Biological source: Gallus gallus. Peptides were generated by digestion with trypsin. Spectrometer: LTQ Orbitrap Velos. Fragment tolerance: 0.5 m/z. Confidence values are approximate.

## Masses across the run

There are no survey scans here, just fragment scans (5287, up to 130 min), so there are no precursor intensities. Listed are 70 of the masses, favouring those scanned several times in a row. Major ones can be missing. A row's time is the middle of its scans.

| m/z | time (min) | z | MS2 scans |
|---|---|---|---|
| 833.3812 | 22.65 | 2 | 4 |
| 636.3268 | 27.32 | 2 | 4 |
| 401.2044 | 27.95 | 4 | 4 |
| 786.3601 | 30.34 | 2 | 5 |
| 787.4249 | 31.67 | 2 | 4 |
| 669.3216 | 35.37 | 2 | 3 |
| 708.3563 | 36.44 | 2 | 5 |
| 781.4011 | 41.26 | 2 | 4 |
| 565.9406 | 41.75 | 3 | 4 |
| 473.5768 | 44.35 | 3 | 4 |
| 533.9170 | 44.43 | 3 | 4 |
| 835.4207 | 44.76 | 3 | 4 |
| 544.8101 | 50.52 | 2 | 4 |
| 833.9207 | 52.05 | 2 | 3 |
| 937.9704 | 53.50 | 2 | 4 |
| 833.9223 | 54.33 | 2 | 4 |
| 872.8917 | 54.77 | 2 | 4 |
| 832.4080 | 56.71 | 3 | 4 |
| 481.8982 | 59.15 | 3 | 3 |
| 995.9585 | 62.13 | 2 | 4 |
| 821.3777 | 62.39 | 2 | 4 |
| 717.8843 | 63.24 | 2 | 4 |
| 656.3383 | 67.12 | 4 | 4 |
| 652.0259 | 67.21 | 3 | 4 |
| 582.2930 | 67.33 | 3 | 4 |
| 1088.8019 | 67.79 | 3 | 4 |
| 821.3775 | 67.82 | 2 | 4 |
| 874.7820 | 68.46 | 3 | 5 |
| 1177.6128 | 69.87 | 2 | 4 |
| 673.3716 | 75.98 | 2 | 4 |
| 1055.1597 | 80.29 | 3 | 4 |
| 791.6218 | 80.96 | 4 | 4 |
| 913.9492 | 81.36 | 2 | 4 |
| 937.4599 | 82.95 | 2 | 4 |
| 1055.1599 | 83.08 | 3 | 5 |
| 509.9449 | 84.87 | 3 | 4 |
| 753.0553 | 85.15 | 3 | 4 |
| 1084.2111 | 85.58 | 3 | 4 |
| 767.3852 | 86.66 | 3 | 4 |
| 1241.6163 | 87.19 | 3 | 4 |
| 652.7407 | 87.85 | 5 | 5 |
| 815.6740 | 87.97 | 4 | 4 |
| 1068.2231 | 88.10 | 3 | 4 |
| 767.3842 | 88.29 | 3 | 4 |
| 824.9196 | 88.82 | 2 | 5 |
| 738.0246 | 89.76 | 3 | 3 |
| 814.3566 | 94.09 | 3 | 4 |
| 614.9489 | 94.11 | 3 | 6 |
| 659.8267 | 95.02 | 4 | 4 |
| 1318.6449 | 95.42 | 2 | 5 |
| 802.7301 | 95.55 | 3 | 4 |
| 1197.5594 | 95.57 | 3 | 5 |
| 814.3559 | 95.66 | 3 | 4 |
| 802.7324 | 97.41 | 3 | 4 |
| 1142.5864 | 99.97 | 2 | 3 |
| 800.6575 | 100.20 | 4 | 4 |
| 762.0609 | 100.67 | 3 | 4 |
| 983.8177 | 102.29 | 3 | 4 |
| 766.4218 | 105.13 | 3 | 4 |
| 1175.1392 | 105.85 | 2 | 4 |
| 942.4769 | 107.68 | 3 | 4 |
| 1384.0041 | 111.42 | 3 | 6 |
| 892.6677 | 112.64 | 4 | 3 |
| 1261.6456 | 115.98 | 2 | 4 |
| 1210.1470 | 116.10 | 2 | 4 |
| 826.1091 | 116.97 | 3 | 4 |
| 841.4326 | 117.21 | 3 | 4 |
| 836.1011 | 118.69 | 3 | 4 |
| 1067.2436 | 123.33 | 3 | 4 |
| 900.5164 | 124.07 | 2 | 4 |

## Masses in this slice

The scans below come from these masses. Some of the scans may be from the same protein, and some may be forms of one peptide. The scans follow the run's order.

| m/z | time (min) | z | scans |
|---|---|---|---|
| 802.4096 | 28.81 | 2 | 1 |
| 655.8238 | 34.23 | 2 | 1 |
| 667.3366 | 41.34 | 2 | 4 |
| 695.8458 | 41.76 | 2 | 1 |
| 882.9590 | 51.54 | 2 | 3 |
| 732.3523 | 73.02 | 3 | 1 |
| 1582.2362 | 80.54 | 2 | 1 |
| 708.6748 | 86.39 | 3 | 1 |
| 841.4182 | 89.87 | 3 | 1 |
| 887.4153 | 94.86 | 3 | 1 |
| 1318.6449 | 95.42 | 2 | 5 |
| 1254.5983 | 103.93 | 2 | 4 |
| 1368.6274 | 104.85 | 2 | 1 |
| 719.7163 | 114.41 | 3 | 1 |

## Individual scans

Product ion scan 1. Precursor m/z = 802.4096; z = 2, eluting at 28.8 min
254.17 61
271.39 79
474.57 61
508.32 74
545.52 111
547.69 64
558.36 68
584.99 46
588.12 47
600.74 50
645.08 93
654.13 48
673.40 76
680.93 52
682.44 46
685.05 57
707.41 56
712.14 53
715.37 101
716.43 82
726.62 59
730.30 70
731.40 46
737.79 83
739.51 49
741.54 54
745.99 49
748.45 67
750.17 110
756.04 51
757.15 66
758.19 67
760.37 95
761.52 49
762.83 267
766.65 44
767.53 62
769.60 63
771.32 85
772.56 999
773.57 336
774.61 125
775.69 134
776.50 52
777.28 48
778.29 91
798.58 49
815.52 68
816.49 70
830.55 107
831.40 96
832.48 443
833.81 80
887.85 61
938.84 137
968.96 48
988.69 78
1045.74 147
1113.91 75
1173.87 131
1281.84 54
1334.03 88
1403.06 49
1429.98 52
Call: NRC[+57.0215]KGTDVQAWIR (confident)
From: Lysozyme C (LYZ, P00698)
Assignments:
254.17	b_2-NH3
474.57	y_3
545.52	y_4
673.40	y_5
772.56	y_6
773.57	y_6 isotope
815.52	b_7-NH3
832.48	b_7
988.69	y_8
1045.74	y_9
1173.87	y_10
1334.03	y_11
1429.98	b_12

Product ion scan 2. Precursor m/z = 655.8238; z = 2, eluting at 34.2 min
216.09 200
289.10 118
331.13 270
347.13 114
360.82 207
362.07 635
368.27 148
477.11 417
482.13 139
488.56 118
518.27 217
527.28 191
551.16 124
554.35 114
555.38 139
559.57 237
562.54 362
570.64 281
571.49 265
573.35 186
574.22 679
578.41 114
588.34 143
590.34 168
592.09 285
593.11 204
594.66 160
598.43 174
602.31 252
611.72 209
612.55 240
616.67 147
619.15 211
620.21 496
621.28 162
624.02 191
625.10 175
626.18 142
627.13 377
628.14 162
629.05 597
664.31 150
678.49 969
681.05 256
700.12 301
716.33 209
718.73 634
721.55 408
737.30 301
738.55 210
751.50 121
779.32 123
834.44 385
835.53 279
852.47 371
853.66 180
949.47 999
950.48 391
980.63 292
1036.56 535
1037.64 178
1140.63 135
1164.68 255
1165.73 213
Call: GIC[+57.0215]KDFLDSKQ (confident)
From: Cochlin (COCH, O42163)
Assignments:
331.13	b_3
362.07	y_3
477.11	y_4
573.35	y_5-NH3
574.22	b_5
590.34	y_5
721.55	b_6
737.30	y_6
834.44	b_7
852.47	y_7
853.66	y_7 isotope
949.47	b_8
950.48	b_8 isotope
980.63	y_8
1036.56	b_9
1037.64	b_9 isotope
1140.63	y_9
1164.68	b_10
1165.73	b_10 isotope

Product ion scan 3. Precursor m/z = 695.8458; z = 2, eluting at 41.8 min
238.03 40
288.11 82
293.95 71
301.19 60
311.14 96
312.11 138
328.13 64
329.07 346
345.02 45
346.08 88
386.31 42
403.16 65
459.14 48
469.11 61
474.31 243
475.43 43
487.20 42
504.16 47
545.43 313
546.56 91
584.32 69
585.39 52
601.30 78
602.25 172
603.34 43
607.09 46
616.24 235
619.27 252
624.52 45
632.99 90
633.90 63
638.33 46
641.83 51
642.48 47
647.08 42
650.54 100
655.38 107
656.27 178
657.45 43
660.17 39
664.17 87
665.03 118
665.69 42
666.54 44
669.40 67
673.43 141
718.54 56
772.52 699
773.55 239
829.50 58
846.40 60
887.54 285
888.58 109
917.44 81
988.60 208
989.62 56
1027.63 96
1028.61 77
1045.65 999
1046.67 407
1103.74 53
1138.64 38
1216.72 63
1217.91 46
Compared with scan 1, this peptide measures about 213.13 Da lighter. Shared peaks include that scan's y_3, y_4, y_5, y_6, y_8 and y_9. Moved by the same mass: that scan's b_7 to 619.27 (b_5 here), b_12 to 1216.72 (b_10 here).
Call: [+57.0215]-C[+57.0215]KGTDVQAWIR (likely); or C[+57.0215]K[+57.0215]GTDVQAWIR (unlikely)
Too few site-determining ions to place the modification firmly.
From: Lysozyme C (LYZ, P00698)
Assignments for the first candidate:
328.13	b_2-H2O
329.07	b_2-NH3
346.08	b_2
386.31	b_3-NH3
403.16	b_3
474.31	y_3
475.43	y_3 isotope
487.20	b_4-NH3
504.16	b_4
545.43	y_4
546.56	y_4 isotope
601.30	b_5-H2O
602.25	b_5-NH3
603.34	b_5-NH3 isotope
619.27	b_5
655.38	y_5-H2O
673.43	y_5
772.52	y_6
773.55	y_6 isotope
829.50	b_7-NH3
846.40	b_7
887.54	y_7
888.58	y_7 isotope
917.44	b_8
988.60	y_8
989.62	y_8 isotope
1027.63	y_9-H2O
1045.65	y_9
1046.67	y_9 isotope
1216.72	b_10
1217.91	b_10 isotope

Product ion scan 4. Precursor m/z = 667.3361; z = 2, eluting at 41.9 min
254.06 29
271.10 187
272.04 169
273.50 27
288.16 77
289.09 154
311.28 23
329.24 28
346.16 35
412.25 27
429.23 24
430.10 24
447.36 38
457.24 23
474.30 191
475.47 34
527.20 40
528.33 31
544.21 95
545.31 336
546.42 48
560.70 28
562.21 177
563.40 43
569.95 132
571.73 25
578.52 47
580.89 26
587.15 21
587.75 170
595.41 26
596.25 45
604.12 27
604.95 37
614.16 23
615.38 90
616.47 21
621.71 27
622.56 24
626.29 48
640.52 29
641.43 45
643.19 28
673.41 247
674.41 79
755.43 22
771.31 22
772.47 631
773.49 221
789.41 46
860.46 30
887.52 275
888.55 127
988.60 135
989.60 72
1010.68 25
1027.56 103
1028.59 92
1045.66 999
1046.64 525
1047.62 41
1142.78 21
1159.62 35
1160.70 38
Compared with scan 1, this peptide measures about 270.15 Da lighter. Recurring here: that scan's y_3, y_4, y_5, y_6, y_8 and y_9. Moved by the same mass: that scan's b_7 to 562.21 (b_5 here), b_12 to 1159.62 (b_10 here).
Call: C[+57.0215]KGTDVQAWIR (confident)
From: Lysozyme C (LYZ, P00698)
Assignments:
271.10	b_2-H2O
288.16	y_2
289.09	b_2
329.24	b_3-NH3
346.16	b_3
429.23	b_4-H2O
447.36	b_4
457.24	y_3-NH3
474.30	y_3
475.47	y_3 isotope
544.21	b_5-H2O
545.31	y_4
546.42	y_4 isotope
562.21	b_5
563.40	b_5 isotope
587.75	y_10 2+
673.41	y_5
674.41	y_5 isotope
755.43	y_6-NH3
771.31	b_7-H2O
772.47	y_6
773.49	y_6 isotope
789.41	b_7
860.46	b_8
887.52	y_7
888.55	y_7 isotope
988.60	y_8
989.60	y_8 isotope
1027.56	y_9-H2O
1045.66	y_9
1046.64	y_9 isotope
1159.62	b_10

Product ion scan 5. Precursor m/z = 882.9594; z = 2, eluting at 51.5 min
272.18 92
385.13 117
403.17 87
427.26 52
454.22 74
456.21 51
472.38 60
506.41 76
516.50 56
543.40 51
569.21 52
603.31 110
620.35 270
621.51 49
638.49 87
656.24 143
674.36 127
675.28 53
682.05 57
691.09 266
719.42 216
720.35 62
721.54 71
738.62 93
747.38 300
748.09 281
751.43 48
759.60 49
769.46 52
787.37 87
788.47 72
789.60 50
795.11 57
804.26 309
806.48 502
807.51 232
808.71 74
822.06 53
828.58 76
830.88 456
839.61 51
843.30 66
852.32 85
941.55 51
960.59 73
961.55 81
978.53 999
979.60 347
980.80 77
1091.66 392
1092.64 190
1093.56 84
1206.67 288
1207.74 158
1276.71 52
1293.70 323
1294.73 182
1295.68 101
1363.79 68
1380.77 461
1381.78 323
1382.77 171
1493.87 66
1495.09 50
Call: SALLSSDITASVNC[+57.0215]AKK (confident)
From: Lysozyme C (LYZ, P00698)
Assignments:
272.18	b_3
385.13	b_4
454.22	b_5-H2O
472.38	b_5
506.41	y_4
603.31	y_5-NH3
620.35	y_5
621.51	y_5 isotope
638.49	y_12-H2O 2+
656.24	b_7-H2O
674.36	b_7
675.28	b_7 isotope
691.09	y_13 2+
719.42	y_6
720.35	y_6 isotope
738.62	y_14-H2O 2+
747.38	y_14 2+
769.46	b_8-H2O
787.37	b_8
795.11	y_15-H2O 2+
804.26	y_15 2+
806.48	y_7
807.51	y_7 isotope
839.61	y_16 2+
941.55	b_10-H2O
960.59	y_9-H2O
961.55	y_9-NH3
978.53	y_9
979.60	y_9 isotope
1091.66	y_10
1092.64	y_10 isotope
1206.67	y_11
1207.74	y_11 isotope
1276.71	y_12-NH3
1293.70	y_12
1294.73	y_12 isotope
1363.79	y_13-NH3
1380.77	y_13
1381.78	y_13 isotope
1493.87	y_14

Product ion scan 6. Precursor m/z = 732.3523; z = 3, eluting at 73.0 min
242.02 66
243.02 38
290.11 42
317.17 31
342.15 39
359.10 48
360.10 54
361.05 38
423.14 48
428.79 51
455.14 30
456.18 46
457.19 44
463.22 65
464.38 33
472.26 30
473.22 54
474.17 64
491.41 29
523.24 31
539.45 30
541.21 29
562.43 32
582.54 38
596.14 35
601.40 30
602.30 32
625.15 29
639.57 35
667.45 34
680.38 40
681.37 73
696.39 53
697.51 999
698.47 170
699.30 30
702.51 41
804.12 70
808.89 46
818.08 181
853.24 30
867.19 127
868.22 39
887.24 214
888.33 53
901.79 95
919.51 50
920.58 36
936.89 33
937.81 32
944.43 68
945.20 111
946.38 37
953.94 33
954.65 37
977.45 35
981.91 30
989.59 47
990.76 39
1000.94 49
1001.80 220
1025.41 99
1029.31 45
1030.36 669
Call: HGLDNYRGYSLGNWVC[+71.0371]AAK (likely)
From: Lysozyme C (LYZ, P00698), if the peptide is right
Assignments:
423.14	b_4
463.22	y_4
562.43	y_5
867.19	b_15 2+
887.24	y_15 2+
919.51	y_8
920.58	y_8 isotope
1025.41	b_18 2+

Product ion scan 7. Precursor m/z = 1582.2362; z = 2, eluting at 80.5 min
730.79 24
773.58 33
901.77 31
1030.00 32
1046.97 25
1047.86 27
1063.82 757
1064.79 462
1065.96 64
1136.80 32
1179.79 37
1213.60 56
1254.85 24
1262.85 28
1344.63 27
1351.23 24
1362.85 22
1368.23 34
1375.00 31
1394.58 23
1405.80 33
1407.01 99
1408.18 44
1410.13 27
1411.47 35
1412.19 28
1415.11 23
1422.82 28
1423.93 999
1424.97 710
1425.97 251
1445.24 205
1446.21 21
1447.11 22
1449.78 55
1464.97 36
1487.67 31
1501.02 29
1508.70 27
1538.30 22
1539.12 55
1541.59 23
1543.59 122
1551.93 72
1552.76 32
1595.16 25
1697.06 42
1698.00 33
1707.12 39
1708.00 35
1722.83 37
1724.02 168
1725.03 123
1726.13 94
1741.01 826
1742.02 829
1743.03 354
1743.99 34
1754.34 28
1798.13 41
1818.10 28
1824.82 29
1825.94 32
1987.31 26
Call: FESNFNTQATNRNTDGSTDYGILQINSR (probable)
From: Lysozyme C (LYZ, P00698)
Assignments:
1063.82	y_9
1064.79	y_9 isotope
1254.85	b_11
1262.85	y_11-NH3
1407.01	y_13-NH3
1408.18	y_13-NH3 isotope
1423.93	y_13
1424.97	y_13 isotope
1724.02	b_15-NH3
1725.03	b_15-NH3 isotope
1741.01	b_15
1742.02	b_15 isotope
1798.13	b_16

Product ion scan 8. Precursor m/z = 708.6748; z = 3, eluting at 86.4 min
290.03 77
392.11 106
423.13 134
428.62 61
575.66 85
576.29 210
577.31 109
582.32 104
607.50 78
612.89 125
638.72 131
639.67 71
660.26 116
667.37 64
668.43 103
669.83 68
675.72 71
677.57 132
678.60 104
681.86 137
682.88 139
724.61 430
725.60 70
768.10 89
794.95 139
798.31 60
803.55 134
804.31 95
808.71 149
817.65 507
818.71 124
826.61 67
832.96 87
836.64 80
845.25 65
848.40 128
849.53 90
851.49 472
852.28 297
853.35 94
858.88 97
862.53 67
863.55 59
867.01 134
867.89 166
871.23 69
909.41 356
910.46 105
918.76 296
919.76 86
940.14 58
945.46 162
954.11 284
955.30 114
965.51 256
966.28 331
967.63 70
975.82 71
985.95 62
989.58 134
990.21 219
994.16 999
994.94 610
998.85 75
Call: HGLDNYRGYSLGNWVCAAK (confident)
From: Lysozyme C (LYZ, P00698)
Assignments:
392.11	y_4
423.13	b_4
428.62	b_7 2+
582.32	b_10 2+
612.89	b_16 3+
638.72	b_11 2+
660.26	b_18 3+ or y_6-NH3
667.37	b_12 2+
724.61	b_13 2+
817.65	b_14 2+
848.40	y_8
849.53	y_8 isotope
851.49	y_15 2+
867.01	b_15 2+
909.41	y_16 2+ or b_16-H2O 2+
918.76	b_16 2+
954.11	b_17 2+
965.51	y_17 2+
989.58	b_18 2+
994.16	y_18 2+

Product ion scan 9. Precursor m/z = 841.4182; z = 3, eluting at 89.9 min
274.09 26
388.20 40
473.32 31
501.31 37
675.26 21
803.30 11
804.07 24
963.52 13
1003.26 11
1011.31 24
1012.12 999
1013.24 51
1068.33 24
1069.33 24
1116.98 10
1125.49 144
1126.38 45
Call: LC[+57.0215]NIPC[+57.0215]SALLSSDITASVNC[+57.0215]AKK (possible)
From: Lysozyme C (LYZ, P00698), if the peptide is right
Assignments:
274.09	b_2
388.20	b_3
473.32	a_4
501.31	b_4
1068.33	y_20 2+
1125.49	y_21 2+ or b_10-NH3

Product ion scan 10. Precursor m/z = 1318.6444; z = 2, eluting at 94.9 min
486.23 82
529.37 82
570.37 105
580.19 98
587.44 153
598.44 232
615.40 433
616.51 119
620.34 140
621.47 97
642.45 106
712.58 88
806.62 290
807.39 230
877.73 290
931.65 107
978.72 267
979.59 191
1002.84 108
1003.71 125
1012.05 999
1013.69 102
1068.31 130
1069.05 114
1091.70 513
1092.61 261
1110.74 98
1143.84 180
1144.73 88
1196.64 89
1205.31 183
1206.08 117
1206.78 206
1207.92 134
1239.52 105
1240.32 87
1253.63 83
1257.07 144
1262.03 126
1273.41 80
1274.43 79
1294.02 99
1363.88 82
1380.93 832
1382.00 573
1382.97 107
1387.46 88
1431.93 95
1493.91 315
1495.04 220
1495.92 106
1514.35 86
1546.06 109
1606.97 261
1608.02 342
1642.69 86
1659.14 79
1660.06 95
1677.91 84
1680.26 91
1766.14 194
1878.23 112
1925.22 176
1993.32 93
Relative to scan 5, the neutral mass is about 871.37 Da heavier. The peaks in common include that scan's y_5, y_7, y_9, y_10, y_11, y_12, y_13 and y_14. Shifted by that mass: that scan's b_3 to 1143.84 (b_10 here), b_7 to 1546.06 (b_14 here), b_8 to 1659.14 (b_15 here).
Call: NLC[+57.0215]NIPC[+57.0215]SALLSSDITASVNC[+57.0215]AKK (confident)
From: Lysozyme C (LYZ, P00698)
Assignments:
587.44	a_5
598.44	b_5-NH3
615.40	b_5
616.51	b_5 isotope
620.34	y_5
712.58	b_6
806.62	y_7
877.73	y_8
931.65	a_8
978.72	y_9
979.59	y_9 isotope
1013.69	b_9-NH3
1068.31	y_20 2+
1091.70	y_10
1092.61	y_10 isotope
1143.84	b_10
1144.73	b_10 isotope
1205.31	y_22 2+
1206.78	y_11
1207.92	y_11 isotope
1262.03	y_23 2+
1294.02	y_12
1363.88	y_13-NH3
1380.93	y_13
1382.00	y_13 isotope
1493.91	y_14
1495.04	y_14 isotope
1546.06	b_14
1606.97	y_15
1659.14	b_15
1660.06	y_16-H2O
1677.91	y_16
1925.22	y_18

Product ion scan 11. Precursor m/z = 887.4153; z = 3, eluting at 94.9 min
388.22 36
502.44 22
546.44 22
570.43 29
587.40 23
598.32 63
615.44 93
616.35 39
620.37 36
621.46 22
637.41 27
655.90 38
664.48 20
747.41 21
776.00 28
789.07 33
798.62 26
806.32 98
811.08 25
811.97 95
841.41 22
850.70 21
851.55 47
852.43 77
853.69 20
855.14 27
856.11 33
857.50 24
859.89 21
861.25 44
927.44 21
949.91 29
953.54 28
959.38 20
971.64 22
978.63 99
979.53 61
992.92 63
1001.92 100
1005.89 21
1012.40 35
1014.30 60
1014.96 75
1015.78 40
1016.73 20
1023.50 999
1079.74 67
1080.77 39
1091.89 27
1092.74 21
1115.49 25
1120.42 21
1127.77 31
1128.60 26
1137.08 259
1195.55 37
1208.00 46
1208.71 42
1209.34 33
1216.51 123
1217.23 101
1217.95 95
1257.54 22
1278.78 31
Call: NLC[+57.0215]NIPC[+57.0215]SALLSSDITASVNC[+57.0215]AKK and an aluminium ion in place of three protons (+23.958 Da), position not fixed by the fragments (possible)
From: Lysozyme C (LYZ, P00698), if the peptide is right
Assignments:
388.22	b_3
502.44	b_4
598.32	b_5-NH3
615.44	b_5
616.35	b_5 isotope
620.37	y_5
806.32	y_7
811.97	y_22 3+
851.55	y_16 2+
959.38	b_8
978.63	y_9
979.53	y_9 isotope
1023.50	y_19 2+
1137.08	y_21 2+
1217.23	y_22 2+

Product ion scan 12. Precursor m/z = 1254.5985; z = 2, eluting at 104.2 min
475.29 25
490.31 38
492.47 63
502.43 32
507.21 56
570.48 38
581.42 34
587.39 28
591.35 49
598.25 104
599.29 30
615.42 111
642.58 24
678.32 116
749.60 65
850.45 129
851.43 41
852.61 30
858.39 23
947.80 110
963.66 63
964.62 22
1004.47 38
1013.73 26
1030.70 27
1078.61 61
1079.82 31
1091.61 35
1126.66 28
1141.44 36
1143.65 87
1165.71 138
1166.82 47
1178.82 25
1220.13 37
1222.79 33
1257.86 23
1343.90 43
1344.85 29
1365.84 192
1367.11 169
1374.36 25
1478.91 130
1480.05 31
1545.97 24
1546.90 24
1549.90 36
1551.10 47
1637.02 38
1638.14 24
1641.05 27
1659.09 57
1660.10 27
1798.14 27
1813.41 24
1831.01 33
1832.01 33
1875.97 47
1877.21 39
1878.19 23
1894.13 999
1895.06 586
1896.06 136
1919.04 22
Against scan 10, the neutral mass is about 128.09 Da lighter. The peaks in common include scan 10's b_5, b_10, b_14 and b_15. Shifted by that mass: scan 10's y_5 to 492.47 (y_4 here), y_7 to 678.32 (y_6 here), y_8 to 749.60 (y_7 here), y_9 to 850.45 (y_8 here), y_10 to 963.66 (y_9 here).
Call: NLC[+57.0215]NIPC[+57.0215]SALLSSDITASVNC[+57.0215]AK (confident)
From: Lysozyme C (LYZ, P00698)
Assignments:
475.29	y_4-NH3
492.47	y_4
502.43	b_4
587.39	a_5
591.35	y_5
598.25	b_5-NH3
599.29	b_5-NH3 isotope
615.42	b_5
678.32	y_6
749.60	y_7
850.45	y_8
851.43	y_8 isotope
947.80	y_18 2+
963.66	y_9
964.62	y_9 isotope
1013.73	b_9-NH3
1030.70	b_9
1078.61	y_10
1126.66	b_10-NH3
1143.65	b_10
1165.71	y_11
1166.82	y_11 isotope
1343.90	b_12
1344.85	b_12 isotope
1365.84	y_13
1478.91	y_14
1480.05	y_14 isotope
1545.97	b_14
1546.90	b_14 isotope
1549.90	y_15
1637.02	y_16
1638.14	y_16 isotope
1641.05	b_15-H2O
1659.09	b_15
1660.10	b_15 isotope
1831.01	b_17
1832.01	b_17 isotope
1875.97	y_18-H2O
1894.13	y_18
1895.06	y_18 isotope

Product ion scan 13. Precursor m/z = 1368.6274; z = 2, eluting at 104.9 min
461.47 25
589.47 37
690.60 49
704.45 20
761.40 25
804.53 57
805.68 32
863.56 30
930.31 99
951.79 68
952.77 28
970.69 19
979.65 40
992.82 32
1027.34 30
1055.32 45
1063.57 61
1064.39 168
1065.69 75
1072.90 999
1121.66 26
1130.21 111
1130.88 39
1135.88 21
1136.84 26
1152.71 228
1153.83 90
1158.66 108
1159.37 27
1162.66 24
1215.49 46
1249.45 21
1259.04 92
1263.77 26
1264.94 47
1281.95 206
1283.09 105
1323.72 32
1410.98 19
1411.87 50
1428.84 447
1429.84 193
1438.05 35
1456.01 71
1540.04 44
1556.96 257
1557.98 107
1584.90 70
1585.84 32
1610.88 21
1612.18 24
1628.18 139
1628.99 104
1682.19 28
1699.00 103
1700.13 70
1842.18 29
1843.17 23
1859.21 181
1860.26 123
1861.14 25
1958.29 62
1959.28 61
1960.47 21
Call: GYSLGN[+0.9840]WVC[+57.0215]AAKFESNFNTQATNR (likely)
From: Lysozyme C (LYZ, P00698), if the peptide is right
Assignments:
461.47	y_4
589.47	y_5
690.60	y_6
761.40	b_7-H2O
804.53	y_7
805.68	y_7 isotope
930.31	y_16 2+
951.79	y_8
952.77	y_8 isotope
979.65	y_17 2+
1065.69	y_9
1072.90	y_18 2+
1135.88	y_10-NH3
1152.71	y_10 or a_11
1158.66	y_20 2+
1162.66	b_11-H2O
1215.49	y_21 2+
1259.04	y_22 2+
1263.77	y_11-H2O
1264.94	y_11-NH3
1281.95	y_11
1283.09	y_11 isotope
1410.98	y_12-H2O
1411.87	y_12-NH3
1428.84	y_12
1429.84	y_12 isotope
1438.05	b_13-H2O
1456.01	b_13
1540.04	y_13-NH3
1556.96	y_13
1557.98	y_13 isotope
1584.90	b_14
1585.84	b_14 isotope
1610.88	y_14-NH3
1628.18	y_14
1628.99	y_14 isotope
1682.19	y_15-NH3
1699.00	y_15
1700.13	y_15 isotope
1842.18	y_16-NH3
1843.17	y_16-NH3 isotope
1859.21	y_16
1860.26	y_16 isotope
1958.29	y_17
1959.28	y_17 isotope

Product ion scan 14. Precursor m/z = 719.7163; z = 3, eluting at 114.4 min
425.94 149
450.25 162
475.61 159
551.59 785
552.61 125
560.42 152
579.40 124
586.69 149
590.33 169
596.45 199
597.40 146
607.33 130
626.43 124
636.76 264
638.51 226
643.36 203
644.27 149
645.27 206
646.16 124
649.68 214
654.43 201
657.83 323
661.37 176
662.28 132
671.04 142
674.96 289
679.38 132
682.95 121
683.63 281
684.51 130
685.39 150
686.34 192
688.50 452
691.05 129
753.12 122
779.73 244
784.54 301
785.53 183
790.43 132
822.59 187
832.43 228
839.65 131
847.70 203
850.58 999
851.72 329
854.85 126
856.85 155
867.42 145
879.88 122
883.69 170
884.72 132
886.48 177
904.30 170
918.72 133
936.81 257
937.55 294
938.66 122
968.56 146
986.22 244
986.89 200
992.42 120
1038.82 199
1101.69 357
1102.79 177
Call: SVVTAGSIASFVTSPVGFQFR (confident)
From: Basement membrane-specific heparan sulfate proteoglycan core protein (HSPG2, A0A8V0Z3S9)
Assignments:
450.25	y_3
551.59	b_12-H2O 2+
560.42	b_12 2+ or y_10-H2O 2+
579.40	y_4-H2O
654.43	y_5
850.58	y_7
851.72	y_7 isotope
854.85	b_18 2+
918.72	b_19 2+
936.81	y_18 2+
937.55	y_8
938.66	y_8 isotope
986.22	y_19 2+
992.42	b_20 2+
1101.69	b_12-H2O
1102.79	b_12-H2O isotope

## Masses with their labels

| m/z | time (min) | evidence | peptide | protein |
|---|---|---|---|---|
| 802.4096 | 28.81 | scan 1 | NRC[+57.0215]KGTDVQAWIR | LYZ |
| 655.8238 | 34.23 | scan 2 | GIC[+57.0215]KDFLDSKQ | COCH |
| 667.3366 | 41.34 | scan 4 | C[+57.0215]KGTDVQAWIR | LYZ |
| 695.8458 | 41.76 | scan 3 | [+57.0215]-C[+57.0215]KGTDVQAWIR (site uncertain) | LYZ |
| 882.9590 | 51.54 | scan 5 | SALLSSDITASVNC[+57.0215]AKK | LYZ |
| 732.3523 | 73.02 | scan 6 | HGLDNYRGYSLGNWVC[+71.0371]AAK (uncertain) | LYZ, if the peptide is right |
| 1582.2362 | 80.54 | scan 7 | FESNFNTQATNRNTDGSTDYGILQINSR | LYZ |
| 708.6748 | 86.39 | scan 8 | HGLDNYRGYSLGNWVCAAK | LYZ |
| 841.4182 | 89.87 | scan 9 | LC[+57.0215]NIPC[+57.0215]SALLSSDITASVNC[+57.0215]AKK (uncertain) | LYZ, if the peptide is right |
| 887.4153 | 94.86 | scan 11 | NLC[+57.0215]NIPC[+57.0215]SALLSSDITASVNC[+57.0215]AKK and an aluminium ion in place of three protons (+23.958 Da), position not fixed by the fragments (only a guess) | LYZ, if the peptide is right |
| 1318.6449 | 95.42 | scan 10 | NLC[+57.0215]NIPC[+57.0215]SALLSSDITASVNC[+57.0215]AKK | LYZ |
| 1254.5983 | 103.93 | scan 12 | NLC[+57.0215]NIPC[+57.0215]SALLSSDITASVNC[+57.0215]AK | LYZ |
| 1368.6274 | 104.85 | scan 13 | GYSLGN[+0.9840]WVC[+57.0215]AAKFESNFNTQATNR (uncertain) | LYZ, if the peptide is right |
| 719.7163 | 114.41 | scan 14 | SVVTAGSIASFVTSPVGFQFR | HSPG2 |

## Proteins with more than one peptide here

- Scans 1, 3, 4, 5, 7, 8, 10 and 12: 7 peptides of Lysozyme C (LYZ, P00698). These scans cover residues 33-79, 92-115 and 131-143 of its 147 residues. Scans 6, 9, 11 and 13 may belong here too.